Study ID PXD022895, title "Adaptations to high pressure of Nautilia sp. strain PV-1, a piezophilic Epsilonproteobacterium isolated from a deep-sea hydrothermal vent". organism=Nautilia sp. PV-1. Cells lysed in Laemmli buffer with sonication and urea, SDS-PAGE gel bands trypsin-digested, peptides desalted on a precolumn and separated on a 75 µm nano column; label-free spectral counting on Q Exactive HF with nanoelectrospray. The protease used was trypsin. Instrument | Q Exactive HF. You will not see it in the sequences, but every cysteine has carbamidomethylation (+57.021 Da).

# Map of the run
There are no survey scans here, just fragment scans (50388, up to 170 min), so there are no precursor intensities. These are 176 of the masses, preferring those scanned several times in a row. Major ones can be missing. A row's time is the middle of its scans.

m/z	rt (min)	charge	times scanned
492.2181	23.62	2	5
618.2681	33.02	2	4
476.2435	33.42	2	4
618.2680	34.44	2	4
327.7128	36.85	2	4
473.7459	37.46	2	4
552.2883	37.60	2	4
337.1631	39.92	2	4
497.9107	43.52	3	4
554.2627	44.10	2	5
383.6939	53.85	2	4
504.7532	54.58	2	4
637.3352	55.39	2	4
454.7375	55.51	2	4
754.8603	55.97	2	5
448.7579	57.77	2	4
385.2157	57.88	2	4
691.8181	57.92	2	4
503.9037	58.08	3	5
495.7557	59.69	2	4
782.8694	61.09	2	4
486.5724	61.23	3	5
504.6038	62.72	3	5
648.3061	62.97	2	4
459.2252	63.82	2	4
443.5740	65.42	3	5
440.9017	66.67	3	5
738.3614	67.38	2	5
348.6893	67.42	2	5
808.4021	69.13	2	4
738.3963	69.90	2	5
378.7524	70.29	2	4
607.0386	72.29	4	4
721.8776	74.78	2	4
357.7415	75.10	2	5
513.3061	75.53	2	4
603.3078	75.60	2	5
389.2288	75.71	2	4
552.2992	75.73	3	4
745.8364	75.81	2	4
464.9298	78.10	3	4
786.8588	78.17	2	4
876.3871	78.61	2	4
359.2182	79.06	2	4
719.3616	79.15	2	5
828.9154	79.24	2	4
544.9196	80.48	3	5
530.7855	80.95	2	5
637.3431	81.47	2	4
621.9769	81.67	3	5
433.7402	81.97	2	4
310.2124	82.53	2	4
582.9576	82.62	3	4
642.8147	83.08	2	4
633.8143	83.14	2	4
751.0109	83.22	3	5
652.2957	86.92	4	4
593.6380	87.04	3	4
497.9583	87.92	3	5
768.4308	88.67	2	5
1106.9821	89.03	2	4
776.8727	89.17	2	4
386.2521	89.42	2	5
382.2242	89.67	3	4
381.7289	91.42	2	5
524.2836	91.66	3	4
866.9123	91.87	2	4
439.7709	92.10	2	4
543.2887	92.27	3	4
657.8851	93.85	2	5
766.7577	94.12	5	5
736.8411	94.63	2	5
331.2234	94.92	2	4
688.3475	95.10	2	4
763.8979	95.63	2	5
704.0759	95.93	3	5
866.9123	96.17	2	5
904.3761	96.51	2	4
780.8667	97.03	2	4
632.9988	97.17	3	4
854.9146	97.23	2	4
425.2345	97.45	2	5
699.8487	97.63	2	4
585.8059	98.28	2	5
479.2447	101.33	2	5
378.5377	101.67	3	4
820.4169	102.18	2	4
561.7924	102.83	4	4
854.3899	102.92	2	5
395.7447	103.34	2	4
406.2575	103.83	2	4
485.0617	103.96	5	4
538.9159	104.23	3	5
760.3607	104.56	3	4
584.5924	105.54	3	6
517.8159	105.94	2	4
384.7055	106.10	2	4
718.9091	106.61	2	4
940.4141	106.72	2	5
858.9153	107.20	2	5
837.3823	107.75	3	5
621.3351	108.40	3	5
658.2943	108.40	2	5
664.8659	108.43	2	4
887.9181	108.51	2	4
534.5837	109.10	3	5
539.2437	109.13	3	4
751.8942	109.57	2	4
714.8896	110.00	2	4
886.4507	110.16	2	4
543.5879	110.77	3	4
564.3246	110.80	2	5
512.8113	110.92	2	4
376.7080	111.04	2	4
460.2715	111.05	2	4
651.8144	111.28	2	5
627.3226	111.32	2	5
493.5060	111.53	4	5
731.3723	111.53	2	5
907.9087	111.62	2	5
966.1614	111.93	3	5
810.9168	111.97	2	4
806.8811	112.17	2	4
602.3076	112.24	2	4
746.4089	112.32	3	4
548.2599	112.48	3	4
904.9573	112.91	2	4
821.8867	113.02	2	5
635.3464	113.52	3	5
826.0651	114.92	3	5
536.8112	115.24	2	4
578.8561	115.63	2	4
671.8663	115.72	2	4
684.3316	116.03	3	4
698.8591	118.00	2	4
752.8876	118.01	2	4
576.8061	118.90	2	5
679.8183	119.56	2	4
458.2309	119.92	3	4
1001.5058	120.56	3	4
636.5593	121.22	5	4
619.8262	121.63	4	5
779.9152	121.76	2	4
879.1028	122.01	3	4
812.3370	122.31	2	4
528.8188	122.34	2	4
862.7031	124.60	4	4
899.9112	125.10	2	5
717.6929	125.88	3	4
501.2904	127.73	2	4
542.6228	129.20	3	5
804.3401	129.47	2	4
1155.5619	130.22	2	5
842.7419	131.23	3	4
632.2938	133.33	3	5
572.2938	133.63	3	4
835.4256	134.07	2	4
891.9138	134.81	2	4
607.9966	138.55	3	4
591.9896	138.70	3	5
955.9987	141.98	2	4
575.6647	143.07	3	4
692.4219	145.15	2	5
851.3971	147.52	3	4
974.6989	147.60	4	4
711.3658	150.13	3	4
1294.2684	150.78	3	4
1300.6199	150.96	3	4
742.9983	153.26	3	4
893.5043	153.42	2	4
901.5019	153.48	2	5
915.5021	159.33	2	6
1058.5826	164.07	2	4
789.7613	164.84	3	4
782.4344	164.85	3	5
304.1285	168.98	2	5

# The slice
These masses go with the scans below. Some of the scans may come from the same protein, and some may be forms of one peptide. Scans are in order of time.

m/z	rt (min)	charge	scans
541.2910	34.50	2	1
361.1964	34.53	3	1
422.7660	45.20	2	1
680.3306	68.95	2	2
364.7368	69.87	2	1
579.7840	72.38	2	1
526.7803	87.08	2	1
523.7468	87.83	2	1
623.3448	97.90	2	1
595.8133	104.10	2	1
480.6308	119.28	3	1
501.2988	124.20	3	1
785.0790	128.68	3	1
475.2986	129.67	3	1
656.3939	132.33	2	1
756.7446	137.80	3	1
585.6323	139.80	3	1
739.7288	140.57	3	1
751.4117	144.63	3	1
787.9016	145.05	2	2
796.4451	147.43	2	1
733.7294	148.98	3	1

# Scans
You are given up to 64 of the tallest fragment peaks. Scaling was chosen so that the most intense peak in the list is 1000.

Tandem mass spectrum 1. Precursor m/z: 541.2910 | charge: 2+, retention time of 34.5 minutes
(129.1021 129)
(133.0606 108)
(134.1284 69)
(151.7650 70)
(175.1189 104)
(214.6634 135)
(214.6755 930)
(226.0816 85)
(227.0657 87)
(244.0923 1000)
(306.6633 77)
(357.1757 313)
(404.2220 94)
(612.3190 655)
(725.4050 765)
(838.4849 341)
Proposed peptide: DQLLAHQTR
Probability: 0.99
From: histidine kinase (NAMH_0885, B9L9I0, Nautilia profundicola)
Annotated peaks: y1 = 175.12, b2-H2O = 226.08, b2-NH3 = 227.07, b2 = 244.09, y5²⁺ = 306.66, b3 = 357.18, y3 = 404.22, y5 = 612.32, y6 = 725.41, y7 = 838.48

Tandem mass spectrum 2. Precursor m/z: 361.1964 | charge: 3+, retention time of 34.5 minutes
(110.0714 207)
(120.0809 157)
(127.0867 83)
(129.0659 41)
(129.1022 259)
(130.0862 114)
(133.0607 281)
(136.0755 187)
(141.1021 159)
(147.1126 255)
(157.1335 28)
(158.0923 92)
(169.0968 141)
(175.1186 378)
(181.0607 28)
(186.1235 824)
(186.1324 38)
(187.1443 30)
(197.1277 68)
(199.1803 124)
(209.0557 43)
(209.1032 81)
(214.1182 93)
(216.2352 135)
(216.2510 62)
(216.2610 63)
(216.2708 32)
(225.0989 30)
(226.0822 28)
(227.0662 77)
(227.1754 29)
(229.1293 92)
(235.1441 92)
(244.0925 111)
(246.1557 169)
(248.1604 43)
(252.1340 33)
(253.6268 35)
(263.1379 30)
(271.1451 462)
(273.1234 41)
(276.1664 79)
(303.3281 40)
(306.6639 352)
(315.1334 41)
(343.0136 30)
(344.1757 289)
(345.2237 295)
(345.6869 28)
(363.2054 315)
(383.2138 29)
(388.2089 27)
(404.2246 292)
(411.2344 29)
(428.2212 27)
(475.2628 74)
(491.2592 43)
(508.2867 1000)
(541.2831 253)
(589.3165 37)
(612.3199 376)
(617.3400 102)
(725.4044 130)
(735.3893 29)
Same neutral mass as scan 1, at another charge and at about the same time. Shared peaks include scan 1's b2, y1, y3, y5, y5²⁺ and y6.
Proposed peptide: DQLLAHQTR
Probability: 0.99
From: histidine kinase (NAMH_0885, B9L9I0, Nautilia profundicola)
Annotated peaks: H immonium = 110.07, y1-NH3 = 158.09, y1 = 175.12, b2-H2O = 226.08, b2-NH3 = 227.07, b2 = 244.09, y4²⁺ = 271.15, y2 = 276.17, y5²⁺ = 306.66, y6²⁺ = 363.21, y3 = 404.22, y7-NH3²⁺ = 411.23, y8-NH3²⁺ = 475.26, y4 = 541.28, y5 = 612.32, y6 = 725.40

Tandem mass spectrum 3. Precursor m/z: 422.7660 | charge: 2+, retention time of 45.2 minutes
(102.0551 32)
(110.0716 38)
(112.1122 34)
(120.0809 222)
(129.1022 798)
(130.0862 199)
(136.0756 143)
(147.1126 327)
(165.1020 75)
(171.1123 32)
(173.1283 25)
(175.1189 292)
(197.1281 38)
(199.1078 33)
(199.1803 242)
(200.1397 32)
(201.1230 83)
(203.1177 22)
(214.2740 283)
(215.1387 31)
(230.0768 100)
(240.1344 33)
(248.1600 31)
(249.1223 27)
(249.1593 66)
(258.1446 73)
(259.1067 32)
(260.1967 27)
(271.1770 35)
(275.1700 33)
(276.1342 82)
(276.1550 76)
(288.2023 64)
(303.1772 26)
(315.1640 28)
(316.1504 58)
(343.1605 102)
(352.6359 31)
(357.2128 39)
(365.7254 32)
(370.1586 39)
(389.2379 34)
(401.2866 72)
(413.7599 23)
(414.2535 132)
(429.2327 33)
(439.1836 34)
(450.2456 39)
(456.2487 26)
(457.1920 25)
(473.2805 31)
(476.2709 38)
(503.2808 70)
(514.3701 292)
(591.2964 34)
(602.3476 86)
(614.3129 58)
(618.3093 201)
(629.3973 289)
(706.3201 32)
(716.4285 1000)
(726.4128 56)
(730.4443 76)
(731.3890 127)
Proposed peptide: KSDLLIR
Probability: 0.98
From: diguanylate cyclase (NAMH_0503, B9L8G2, Nautilia profundicola)
Annotated peaks: y1 = 175.12, b2-NH3 = 199.11, y2-NH3 = 271.18, y2 = 288.20, internal-SDL = 316.15, y3 = 401.29, p-H2O²⁺ = 413.76, p-NH3²⁺ = 414.25, internal-SDLL = 429.23, y4 = 514.37, y5 = 629.40, y6 = 716.43

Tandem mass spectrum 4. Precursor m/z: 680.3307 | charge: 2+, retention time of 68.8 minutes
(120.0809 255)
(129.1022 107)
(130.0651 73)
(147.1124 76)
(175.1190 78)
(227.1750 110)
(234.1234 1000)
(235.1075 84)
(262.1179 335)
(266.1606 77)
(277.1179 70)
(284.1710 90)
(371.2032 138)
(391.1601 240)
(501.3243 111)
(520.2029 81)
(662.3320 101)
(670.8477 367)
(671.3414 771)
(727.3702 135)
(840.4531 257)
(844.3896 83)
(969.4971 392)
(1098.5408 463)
Proposed peptide: no peptide assigned

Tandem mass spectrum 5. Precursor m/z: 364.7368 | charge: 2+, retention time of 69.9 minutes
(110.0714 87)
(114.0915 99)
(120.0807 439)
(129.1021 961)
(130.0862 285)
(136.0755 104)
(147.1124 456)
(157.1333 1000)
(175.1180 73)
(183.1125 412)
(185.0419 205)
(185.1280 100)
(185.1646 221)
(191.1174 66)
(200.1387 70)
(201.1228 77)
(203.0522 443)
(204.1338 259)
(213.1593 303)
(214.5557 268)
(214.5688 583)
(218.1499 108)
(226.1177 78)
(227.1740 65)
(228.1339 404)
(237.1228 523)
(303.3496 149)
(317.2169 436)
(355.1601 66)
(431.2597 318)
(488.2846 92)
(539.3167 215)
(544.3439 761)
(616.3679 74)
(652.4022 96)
Proposed peptide: AIINLGK
Probability: 0.90
From: Diguanylate cyclase/phosphodiesterase (NAMH_1799, B9L727, Nautilia profundicola)
Annotated peaks: y1-H2O = 129.10, y1-NH3 = 130.09, y1 = 147.11, a2 = 157.13, b2 = 185.13, y2 = 204.13, y3 = 317.22, y4 = 431.26, y5 = 544.34

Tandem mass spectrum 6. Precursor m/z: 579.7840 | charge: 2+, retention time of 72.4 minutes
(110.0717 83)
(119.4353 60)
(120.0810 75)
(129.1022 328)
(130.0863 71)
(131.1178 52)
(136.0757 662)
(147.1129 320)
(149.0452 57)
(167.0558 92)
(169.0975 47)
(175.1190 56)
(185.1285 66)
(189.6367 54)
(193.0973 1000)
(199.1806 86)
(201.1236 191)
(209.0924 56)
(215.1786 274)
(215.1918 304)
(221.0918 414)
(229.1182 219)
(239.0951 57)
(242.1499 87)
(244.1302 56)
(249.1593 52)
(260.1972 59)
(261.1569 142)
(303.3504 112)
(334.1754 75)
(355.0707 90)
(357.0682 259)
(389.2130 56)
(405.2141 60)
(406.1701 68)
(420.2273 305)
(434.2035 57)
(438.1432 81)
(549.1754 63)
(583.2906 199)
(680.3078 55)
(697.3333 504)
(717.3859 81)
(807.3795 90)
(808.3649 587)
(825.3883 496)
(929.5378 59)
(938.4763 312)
Proposed peptide: GYIQNYCLK
Probability: 0.99
From: Ribosome-binding factor A (rbfA, B9L6E3, Nautilia profundicola)
Annotated peaks: y1-H2O = 129.10, y1-NH3 = 130.09, Y immonium = 136.08, y1 = 147.11, a2 = 193.10, b2 = 221.09, internal-IQ = 242.15, y2 = 260.20, b3 = 334.18, internal-YIQ = 405.21, internal-QNY = 406.17, y3 = 420.23, internal-NYC = 438.14, y4 = 583.29, y5-NH3 = 680.31, y5 = 697.33, y6-NH3 = 808.36, y6 = 825.39, y7 = 938.48

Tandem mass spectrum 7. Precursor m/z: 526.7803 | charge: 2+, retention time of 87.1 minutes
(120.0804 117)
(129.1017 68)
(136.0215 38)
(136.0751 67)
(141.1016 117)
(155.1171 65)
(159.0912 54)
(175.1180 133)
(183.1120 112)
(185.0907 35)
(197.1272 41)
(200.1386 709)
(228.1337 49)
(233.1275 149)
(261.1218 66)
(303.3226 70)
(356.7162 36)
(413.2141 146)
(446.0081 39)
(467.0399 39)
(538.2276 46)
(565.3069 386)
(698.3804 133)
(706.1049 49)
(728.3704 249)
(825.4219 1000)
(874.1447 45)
Proposed peptide: NIPYYNLR
Probability: 0.80
From: Sugar transferase (NAMH_1655, B9L6P6, Nautilia profundicola), if the peptide is right
Annotated peaks: Y immonium = 136.08, y1 = 175.12, a2 = 200.14, b2 = 228.13, internal-PY-CO = 233.13, internal-PY = 261.12, y6²⁺ = 413.21, internal-PYYN = 538.23, y4 = 565.31, y5 = 728.37, y6 = 825.42

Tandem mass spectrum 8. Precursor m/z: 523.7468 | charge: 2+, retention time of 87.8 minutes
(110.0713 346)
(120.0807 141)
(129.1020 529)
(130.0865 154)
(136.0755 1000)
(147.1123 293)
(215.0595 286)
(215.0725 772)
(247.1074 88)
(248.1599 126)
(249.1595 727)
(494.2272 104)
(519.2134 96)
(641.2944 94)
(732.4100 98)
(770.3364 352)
Proposed peptide: YIEFMDTK
Probability: 0.95
From: histidine kinase (NAMH_0885, B9L9I0, Nautilia profundicola)
Annotated peaks: F immonium = 120.08, y1-H2O = 129.10, y1-NH3 = 130.09, Y immonium = 136.08, y1 = 147.11, y2 = 248.16, a2 = 249.16, y4 = 494.23, y5 = 641.29, y6 = 770.34

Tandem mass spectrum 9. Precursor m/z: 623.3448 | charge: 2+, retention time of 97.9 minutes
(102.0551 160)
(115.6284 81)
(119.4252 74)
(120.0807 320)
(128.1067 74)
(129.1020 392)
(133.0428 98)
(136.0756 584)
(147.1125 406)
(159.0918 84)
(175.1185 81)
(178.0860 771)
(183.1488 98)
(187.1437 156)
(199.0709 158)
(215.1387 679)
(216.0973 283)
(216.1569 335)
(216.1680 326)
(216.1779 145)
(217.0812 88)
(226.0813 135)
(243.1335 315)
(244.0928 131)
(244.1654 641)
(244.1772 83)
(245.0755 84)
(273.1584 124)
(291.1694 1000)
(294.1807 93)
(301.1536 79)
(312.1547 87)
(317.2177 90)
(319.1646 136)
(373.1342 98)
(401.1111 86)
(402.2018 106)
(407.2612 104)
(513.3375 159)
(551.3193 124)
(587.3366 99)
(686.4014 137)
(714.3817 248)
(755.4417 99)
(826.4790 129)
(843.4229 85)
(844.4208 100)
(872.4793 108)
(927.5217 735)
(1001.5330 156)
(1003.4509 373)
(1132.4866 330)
Proposed peptide: no reliable match

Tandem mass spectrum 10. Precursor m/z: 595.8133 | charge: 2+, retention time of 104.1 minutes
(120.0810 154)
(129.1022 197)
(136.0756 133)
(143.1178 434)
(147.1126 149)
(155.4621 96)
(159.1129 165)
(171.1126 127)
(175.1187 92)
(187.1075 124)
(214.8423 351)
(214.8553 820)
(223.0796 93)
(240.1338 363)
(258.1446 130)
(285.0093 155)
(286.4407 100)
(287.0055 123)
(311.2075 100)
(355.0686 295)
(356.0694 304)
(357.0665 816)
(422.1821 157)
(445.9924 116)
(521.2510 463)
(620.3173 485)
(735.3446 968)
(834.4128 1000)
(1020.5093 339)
Proposed peptide: GLSVVDVVCSR
Probability: 0.99
From: Ribosome-binding factor A (rbfA, B9L6E3, Nautilia profundicola)
Annotated peaks: a2 = 143.12, internal-SV-CO = 159.11, b2 = 171.11, y1 = 175.12, internal-SV = 187.11, b3-H2O = 240.13, b3 = 258.14, y3 = 422.18, y4 = 521.25, y5 = 620.32, y6 = 735.34, y7 = 834.41, y9 = 1020.51

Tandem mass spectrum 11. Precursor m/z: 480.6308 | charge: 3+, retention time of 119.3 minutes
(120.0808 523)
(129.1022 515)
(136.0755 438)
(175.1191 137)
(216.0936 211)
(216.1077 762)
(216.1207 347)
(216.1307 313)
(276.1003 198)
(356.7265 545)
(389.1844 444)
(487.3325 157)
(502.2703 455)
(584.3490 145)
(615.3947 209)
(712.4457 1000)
Proposed peptide: M(+15.99)QLIILPQALRK
Probability: 0.99
From: Putative glutamine transport system permease protein GlnP (NAMH_0583, B9L8P1, Nautilia profundicola)
Annotated peaks: y1-H2O = 129.10, b2 = 276.10, y6²⁺ = 356.73, b3 = 389.18, y4 = 487.33, b4 = 502.27, y5 = 615.39, y6 = 712.45

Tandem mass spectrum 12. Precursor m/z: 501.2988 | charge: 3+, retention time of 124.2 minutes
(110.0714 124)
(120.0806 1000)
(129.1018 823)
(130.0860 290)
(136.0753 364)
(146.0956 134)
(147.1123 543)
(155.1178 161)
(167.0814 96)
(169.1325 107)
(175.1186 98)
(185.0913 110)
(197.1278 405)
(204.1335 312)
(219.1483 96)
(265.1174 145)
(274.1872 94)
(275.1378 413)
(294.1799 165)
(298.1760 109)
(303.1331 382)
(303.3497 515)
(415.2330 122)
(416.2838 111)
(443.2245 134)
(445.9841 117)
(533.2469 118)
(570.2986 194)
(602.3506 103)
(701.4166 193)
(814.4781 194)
Proposed peptide: none found

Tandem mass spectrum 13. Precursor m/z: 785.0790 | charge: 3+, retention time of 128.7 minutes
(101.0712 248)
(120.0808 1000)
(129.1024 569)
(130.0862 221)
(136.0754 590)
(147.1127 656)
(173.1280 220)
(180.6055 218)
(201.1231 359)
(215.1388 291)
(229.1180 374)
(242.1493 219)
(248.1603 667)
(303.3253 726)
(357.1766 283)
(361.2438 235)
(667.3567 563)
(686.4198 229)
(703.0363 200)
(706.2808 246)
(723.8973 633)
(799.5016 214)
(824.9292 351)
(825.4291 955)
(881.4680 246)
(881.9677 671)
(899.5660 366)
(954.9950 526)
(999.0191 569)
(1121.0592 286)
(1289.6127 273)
Proposed peptide: IDQSFISDIPYNRDDVIITK at M+1
Probability: 0.99
From: Diguanylate cyclase/phosphodiesterase (NAMH_1799, B9L727, Nautilia profundicola)
Annotated peaks: Q immonium = 101.07, F immonium = 120.08, y1-H2O = 129.10, y1-NH3 = 130.09, Y immonium = 136.08, y1 = 147.11, a2 = 201.12, internal-IT = 215.14, b2 = 229.12, y2 = 248.16, b3 = 357.18, y3 = 361.24, y11²⁺ = 667.36, y12²⁺ = 723.90, y14²⁺ = 824.93, y14²⁺ M+1 = 825.43, y15²⁺ = 881.47, y15²⁺ M+1 = 881.97

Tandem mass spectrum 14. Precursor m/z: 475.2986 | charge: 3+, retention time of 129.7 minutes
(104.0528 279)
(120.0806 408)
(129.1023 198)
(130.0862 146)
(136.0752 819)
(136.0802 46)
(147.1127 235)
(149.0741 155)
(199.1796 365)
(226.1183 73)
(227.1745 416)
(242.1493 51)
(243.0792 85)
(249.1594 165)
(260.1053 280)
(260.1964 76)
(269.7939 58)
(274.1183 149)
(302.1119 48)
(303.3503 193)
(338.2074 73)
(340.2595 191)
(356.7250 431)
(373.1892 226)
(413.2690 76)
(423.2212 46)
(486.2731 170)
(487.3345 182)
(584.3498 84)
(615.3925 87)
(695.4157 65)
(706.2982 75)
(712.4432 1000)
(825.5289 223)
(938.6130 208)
Against scan 11, the neutral mass is about 16.00 Da lighter. The peaks in common include scan 11's y4, y5 and y6²⁺. Shifted by that mass: scan 11's b2 to 260.11, b3 to 373.19, b4 to 486.27.
Proposed peptide: MQLIILPQALRK
Probability: 0.99
From: Putative glutamine transport system permease protein GlnP (NAMH_0583, B9L8P1, Nautilia profundicola)
Annotated peaks: M immonium = 104.05, y1-H2O = 129.10, y1-NH3 = 130.09, y1 = 147.11, internal-LI-CO = 199.18, internal-PQ = 226.12, internal-LI = 227.17, internal-QL = 242.15, b2-NH3 = 243.08, b2 = 260.11, internal-LII = 340.26, y6²⁺ = 356.73, b3 = 373.19, y7²⁺ = 413.27, b4 = 486.27, y4 = 487.33, y5 = 615.39, b6-NH3 = 695.42, b6 = 712.44, y7 = 825.53, y8 = 938.61

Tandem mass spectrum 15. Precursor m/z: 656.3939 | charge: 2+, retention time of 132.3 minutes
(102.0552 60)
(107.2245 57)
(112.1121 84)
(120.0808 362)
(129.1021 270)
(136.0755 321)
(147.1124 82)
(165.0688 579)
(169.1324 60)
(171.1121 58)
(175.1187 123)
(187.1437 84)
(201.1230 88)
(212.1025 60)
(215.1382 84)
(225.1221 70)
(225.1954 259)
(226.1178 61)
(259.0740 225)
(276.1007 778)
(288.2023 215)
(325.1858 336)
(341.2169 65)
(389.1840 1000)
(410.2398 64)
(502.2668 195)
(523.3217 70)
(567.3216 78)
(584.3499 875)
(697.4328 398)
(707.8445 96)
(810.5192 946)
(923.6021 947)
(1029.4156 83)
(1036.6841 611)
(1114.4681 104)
Relative to scan 11, this peptide measures about 128.10 Da lighter. Shared peaks include that scan's b2, b3 and b4. Shifted by that mass: scan 11's y6 to 584.35 (y5 here).
Proposed peptide: M(+15.99)QLIILPQALR
Probability: 0.99
From: Putative glutamine transport system permease protein GlnP (NAMH_0583, B9L8P1, Nautilia profundicola)
Annotated peaks: y1 = 175.12, b2-CH4SO = 212.10, internal-PQ = 226.12, b2-NH3 = 259.07, b2 = 276.10, y2 = 288.20, b3-CH4SO = 325.19, b3 = 389.18, internal-LPQA = 410.24, b4 = 502.27, y5-NH3 = 567.32, y5 = 584.35, y6 = 697.43, y7 = 810.52, y8 = 923.60, y9 = 1036.68

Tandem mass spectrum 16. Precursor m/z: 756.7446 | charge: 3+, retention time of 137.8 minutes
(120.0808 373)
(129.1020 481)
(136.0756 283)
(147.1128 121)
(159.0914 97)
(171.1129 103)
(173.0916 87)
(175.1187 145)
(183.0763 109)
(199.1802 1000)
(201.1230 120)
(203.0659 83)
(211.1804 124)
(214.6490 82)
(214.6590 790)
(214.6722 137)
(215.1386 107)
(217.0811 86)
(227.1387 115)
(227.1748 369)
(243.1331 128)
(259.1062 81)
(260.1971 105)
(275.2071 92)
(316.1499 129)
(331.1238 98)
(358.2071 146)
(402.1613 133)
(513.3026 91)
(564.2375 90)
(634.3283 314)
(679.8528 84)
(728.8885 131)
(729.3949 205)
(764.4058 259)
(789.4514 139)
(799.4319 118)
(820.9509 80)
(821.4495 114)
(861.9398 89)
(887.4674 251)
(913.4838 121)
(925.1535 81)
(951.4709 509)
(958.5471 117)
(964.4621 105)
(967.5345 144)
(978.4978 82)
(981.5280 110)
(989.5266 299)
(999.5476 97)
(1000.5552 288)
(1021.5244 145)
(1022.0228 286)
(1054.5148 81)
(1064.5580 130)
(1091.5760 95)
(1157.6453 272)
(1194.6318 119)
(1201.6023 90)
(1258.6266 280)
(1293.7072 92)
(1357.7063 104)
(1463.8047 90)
Proposed peptide: LLTDNAIAVVGHIGLM(+15.99)PQFSR
Probability: 0.99
From: 3-methyl-2-oxobutanoate hydroxymethyltransferase (panB, B9L8Y5, Nautilia profundicola)
Annotated peaks: F immonium = 120.08, y1 = 175.12, a2 = 199.18, b2 = 227.17, internal-TDN = 331.12, internal-TDNA = 402.16, y5 = 634.33, y13²⁺ = 728.89, y13²⁺ M+1 = 729.39, y14²⁺ = 764.41, y15²⁺ = 820.95, y15²⁺ M+1 = 821.45, y8-CH4SO = 887.47, y17²⁺ = 913.48, y8 = 951.47, y19-CH4SO²⁺ = 989.53, y9-CH4SO = 1000.56, y19²⁺ = 1021.52, y19²⁺ M+1 = 1022.02, y9 = 1064.56, y11-CH4SO = 1194.63, y10 = 1201.60, y11 = 1258.63, y12-CH4SO = 1293.71, y12 = 1357.71, y14-CH4SO = 1463.80

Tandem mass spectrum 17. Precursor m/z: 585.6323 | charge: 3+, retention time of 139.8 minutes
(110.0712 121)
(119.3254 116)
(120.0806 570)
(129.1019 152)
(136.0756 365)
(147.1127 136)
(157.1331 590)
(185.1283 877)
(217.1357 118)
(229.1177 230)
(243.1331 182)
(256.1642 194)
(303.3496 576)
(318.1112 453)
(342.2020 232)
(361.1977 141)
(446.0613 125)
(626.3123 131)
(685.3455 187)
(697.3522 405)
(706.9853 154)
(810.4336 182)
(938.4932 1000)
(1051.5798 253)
Proposed peptide: LAAMGEMIGAIAHQWR
Probability: 0.99
From: histidine kinase (NAMH_0885, B9L9I0, Nautilia profundicola)
Annotated peaks: H immonium = 110.07, a2 = 157.13, b2 = 185.13, b3 = 256.16, internal-MGE = 318.11, y2 = 361.20, y4 = 626.31, y5 = 697.35, y6 = 810.43, y8 = 938.49, y9 = 1051.58

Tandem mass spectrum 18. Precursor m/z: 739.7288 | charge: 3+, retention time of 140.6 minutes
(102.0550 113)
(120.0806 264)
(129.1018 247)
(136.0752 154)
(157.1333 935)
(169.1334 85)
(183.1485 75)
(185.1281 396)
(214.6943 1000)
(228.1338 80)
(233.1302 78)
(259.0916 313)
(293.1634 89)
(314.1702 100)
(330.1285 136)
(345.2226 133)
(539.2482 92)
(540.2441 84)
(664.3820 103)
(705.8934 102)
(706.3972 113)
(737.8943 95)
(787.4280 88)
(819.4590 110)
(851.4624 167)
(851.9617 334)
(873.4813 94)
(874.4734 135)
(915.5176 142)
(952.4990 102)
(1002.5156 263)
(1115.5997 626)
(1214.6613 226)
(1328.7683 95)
Proposed peptide: AIEEAGAVM(+15.99)LVIEGVKEDVAR at M+2
Probability: 0.99
From: 3-methyl-2-oxobutanoate hydroxymethyltransferase (panB, B9L8Y5, Nautilia profundicola)
Annotated peaks: E immonium = 102.06, a2 = 157.13, b2 = 185.13, internal-GAV = 228.13, internal-EE = 259.09, b3 = 314.17, internal-EEA = 330.13, y3 = 345.22, y12²⁺ = 664.38, y13-CH4SO²⁺ = 705.89, y13-CH4SO²⁺ M+1 = 706.40, y13²⁺ = 737.89, y14²⁺ = 787.43, y16-CH4SO²⁺ = 819.46, y16²⁺ = 851.46, y16²⁺ M+1 = 851.96, y8 = 873.48, y9 = 1002.52, y10 = 1115.60, y11 = 1214.66

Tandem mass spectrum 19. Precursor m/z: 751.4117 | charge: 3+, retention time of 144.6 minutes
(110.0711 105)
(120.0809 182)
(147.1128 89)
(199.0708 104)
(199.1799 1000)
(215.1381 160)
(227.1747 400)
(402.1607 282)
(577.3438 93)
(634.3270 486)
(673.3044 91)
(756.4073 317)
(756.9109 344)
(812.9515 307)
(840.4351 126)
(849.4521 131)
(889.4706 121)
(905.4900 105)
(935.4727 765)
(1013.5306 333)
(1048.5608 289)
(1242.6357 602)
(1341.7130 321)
Against scan 16, the neutral mass is about 16.00 Da lighter. The peaks in common include that scan's b2 and y5. Moved by the same mass, divided by the ion's charge: that scan's y8 to 935.47, y9 to 1048.56, y11 to 1242.64, y12 to 1341.71, y14²⁺ to 756.41.
Proposed peptide: LLTDNAIAVVGHIGLMPQFSR
Probability: 0.90
From: 3-methyl-2-oxobutanoate hydroxymethyltransferase (panB, B9L8Y5, Nautilia profundicola)
Annotated peaks: H immonium = 110.07, F immonium = 120.08, a2 = 199.18, internal-LT = 215.14, b2 = 227.17, internal-TDNA = 402.16, y5 = 634.33, y14²⁺ = 756.41, y14²⁺ M+1 = 756.91, y15²⁺ = 812.95, y17²⁺ = 905.49, y8 = 935.47, y19²⁺ = 1013.53, y9 = 1048.56, y11 = 1242.64, y12 = 1341.71

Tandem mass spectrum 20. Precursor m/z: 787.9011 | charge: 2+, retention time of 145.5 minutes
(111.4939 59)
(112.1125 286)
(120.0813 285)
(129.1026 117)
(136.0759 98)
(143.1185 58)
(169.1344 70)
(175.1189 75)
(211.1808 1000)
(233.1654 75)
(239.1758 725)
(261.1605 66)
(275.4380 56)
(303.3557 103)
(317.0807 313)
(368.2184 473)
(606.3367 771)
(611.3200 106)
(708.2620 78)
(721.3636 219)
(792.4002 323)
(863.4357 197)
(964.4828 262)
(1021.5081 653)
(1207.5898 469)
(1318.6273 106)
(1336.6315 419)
Proposed peptide: unidentified

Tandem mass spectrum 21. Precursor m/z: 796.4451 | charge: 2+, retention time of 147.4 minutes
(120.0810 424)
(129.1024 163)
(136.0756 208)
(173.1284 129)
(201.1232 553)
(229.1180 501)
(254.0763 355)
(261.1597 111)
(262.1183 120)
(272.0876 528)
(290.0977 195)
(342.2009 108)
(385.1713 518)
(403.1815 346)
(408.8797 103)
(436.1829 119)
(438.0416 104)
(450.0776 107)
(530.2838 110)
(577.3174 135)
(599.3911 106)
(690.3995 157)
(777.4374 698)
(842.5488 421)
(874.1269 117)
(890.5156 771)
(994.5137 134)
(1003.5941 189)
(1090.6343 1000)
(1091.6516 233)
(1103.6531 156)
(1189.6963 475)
Proposed peptide: DSSLVSIISITDLTK
Probability: 0.99
From: Putative glutamine transport system permease protein GlnP (NAMH_0583, B9L8P1, Nautilia profundicola)
Annotated peaks: y1-H2O = 129.10, internal-SL-CO = 173.13, internal-SL = 201.12, internal-DL = 229.12, b3-H2O = 272.09, b3 = 290.10, b4-H2O = 385.17, b4 = 403.18, y5 = 577.32, y6 = 690.40, y7 = 777.44, y8 = 890.52, y9 = 1003.59, y10 = 1090.63, y11 = 1189.70

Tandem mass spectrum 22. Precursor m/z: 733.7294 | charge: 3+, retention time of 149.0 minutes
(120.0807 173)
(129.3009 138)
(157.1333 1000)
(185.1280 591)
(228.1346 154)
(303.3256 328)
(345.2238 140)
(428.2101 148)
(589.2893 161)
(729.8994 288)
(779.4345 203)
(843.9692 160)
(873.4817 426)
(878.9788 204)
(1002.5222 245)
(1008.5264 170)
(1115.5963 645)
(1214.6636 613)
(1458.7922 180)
Proposed peptide: AIEEAGAVMLVIEGVKEDVAR
Probability: 0.99
From: 3-methyl-2-oxobutanoate hydroxymethyltransferase (panB, B9L8Y5, Nautilia profundicola)
Annotated peaks: a2 = 157.13, b2 = 185.13, internal-GAV = 228.13, y3 = 345.22, y5 = 589.29, y13²⁺ = 729.90, y14²⁺ = 779.43, y8 = 873.48, y17²⁺ = 878.98, y9 = 1002.52, y10 = 1115.60, y11 = 1214.66, y13 = 1458.79

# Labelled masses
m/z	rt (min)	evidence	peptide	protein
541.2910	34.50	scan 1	DQLLAHQTR	histidine kinase (B9L9I0)
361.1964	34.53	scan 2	DQLLAHQTR	histidine kinase (B9L9I0)
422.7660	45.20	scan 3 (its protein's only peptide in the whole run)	KSDLLIR	diguanylate cyclase (B9L8G2) (rests on one peptide)
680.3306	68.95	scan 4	unlabelled	-
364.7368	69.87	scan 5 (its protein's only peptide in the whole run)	AIINLGK	Diguanylate cyclase/phosphodiesterase (B9L727) (rests on one peptide)
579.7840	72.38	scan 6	GYIQNYCLK	rbfA
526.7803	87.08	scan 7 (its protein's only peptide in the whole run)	NIPYYNLR (uncertain)	Sugar transferase (B9L6P6), if the peptide is right (rests on one peptide)
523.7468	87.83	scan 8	YIEFMDTK	histidine kinase (B9L9I0)
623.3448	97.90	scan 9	unlabelled	-
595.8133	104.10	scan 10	GLSVVDVVCSR	rbfA
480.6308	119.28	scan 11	M(+15.99)QLIILPQALRK	Putative glutamine transport system permease protein GlnP (B9L8P1)
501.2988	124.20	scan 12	unlabelled	-
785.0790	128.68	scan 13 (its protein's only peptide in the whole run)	IDQSFISDIPYNRDDVIITK at M+1	Diguanylate cyclase/phosphodiesterase (B9L727) (rests on one peptide)
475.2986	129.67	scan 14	MQLIILPQALRK	Putative glutamine transport system permease protein GlnP (B9L8P1)
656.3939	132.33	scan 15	M(+15.99)QLIILPQALR	Putative glutamine transport system permease protein GlnP (B9L8P1)
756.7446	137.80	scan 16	LLTDNAIAVVGHIGLM(+15.99)PQFSR	panB
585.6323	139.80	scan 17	LAAMGEMIGAIAHQWR	histidine kinase (B9L9I0)
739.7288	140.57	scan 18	AIEEAGAVM(+15.99)LVIEGVKEDVAR at M+2	panB
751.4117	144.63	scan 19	LLTDNAIAVVGHIGLMPQFSR	panB
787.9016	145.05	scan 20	unlabelled	-
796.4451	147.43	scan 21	DSSLVSIISITDLTK	Putative glutamine transport system permease protein GlnP (B9L8P1)
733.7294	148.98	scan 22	AIEEAGAVMLVIEGVKEDVAR	panB

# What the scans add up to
- Scans 1, 2, 8 and 17: 3 peptides of histidine kinase (NAMH_0885, B9L9I0, Nautilia profundicola). These scans cover residues 52-59 and 390-414 of its 616 residues.
- Scans 5 and 13: 2 peptides of Diguanylate cyclase/phosphodiesterase (NAMH_1799, B9L727, Nautilia profundicola). These scans cover residues 604-630 of its 686 residues.
- Scans 6 and 10: 2 peptides of Ribosome-binding factor A (rbfA, B9L6E3, Nautilia profundicola). These scans cover residues 32-42 and 73-81 of its 115 residues.
- Scans 11, 14, 15 and 21: 3 peptides of Putative glutamine transport system permease protein GlnP (NAMH_0583, B9L8P1, Nautilia profundicola). These scans cover residues 231-242 and 257-271 of its 318 residues.
- Scans 16, 18, 19 and 22: 2 peptides of 3-methyl-2-oxobutanoate hydroxymethyltransferase (panB, B9L8Y5, Nautilia profundicola). These scans cover residues 120-140 and 164-184 of its 258 residues.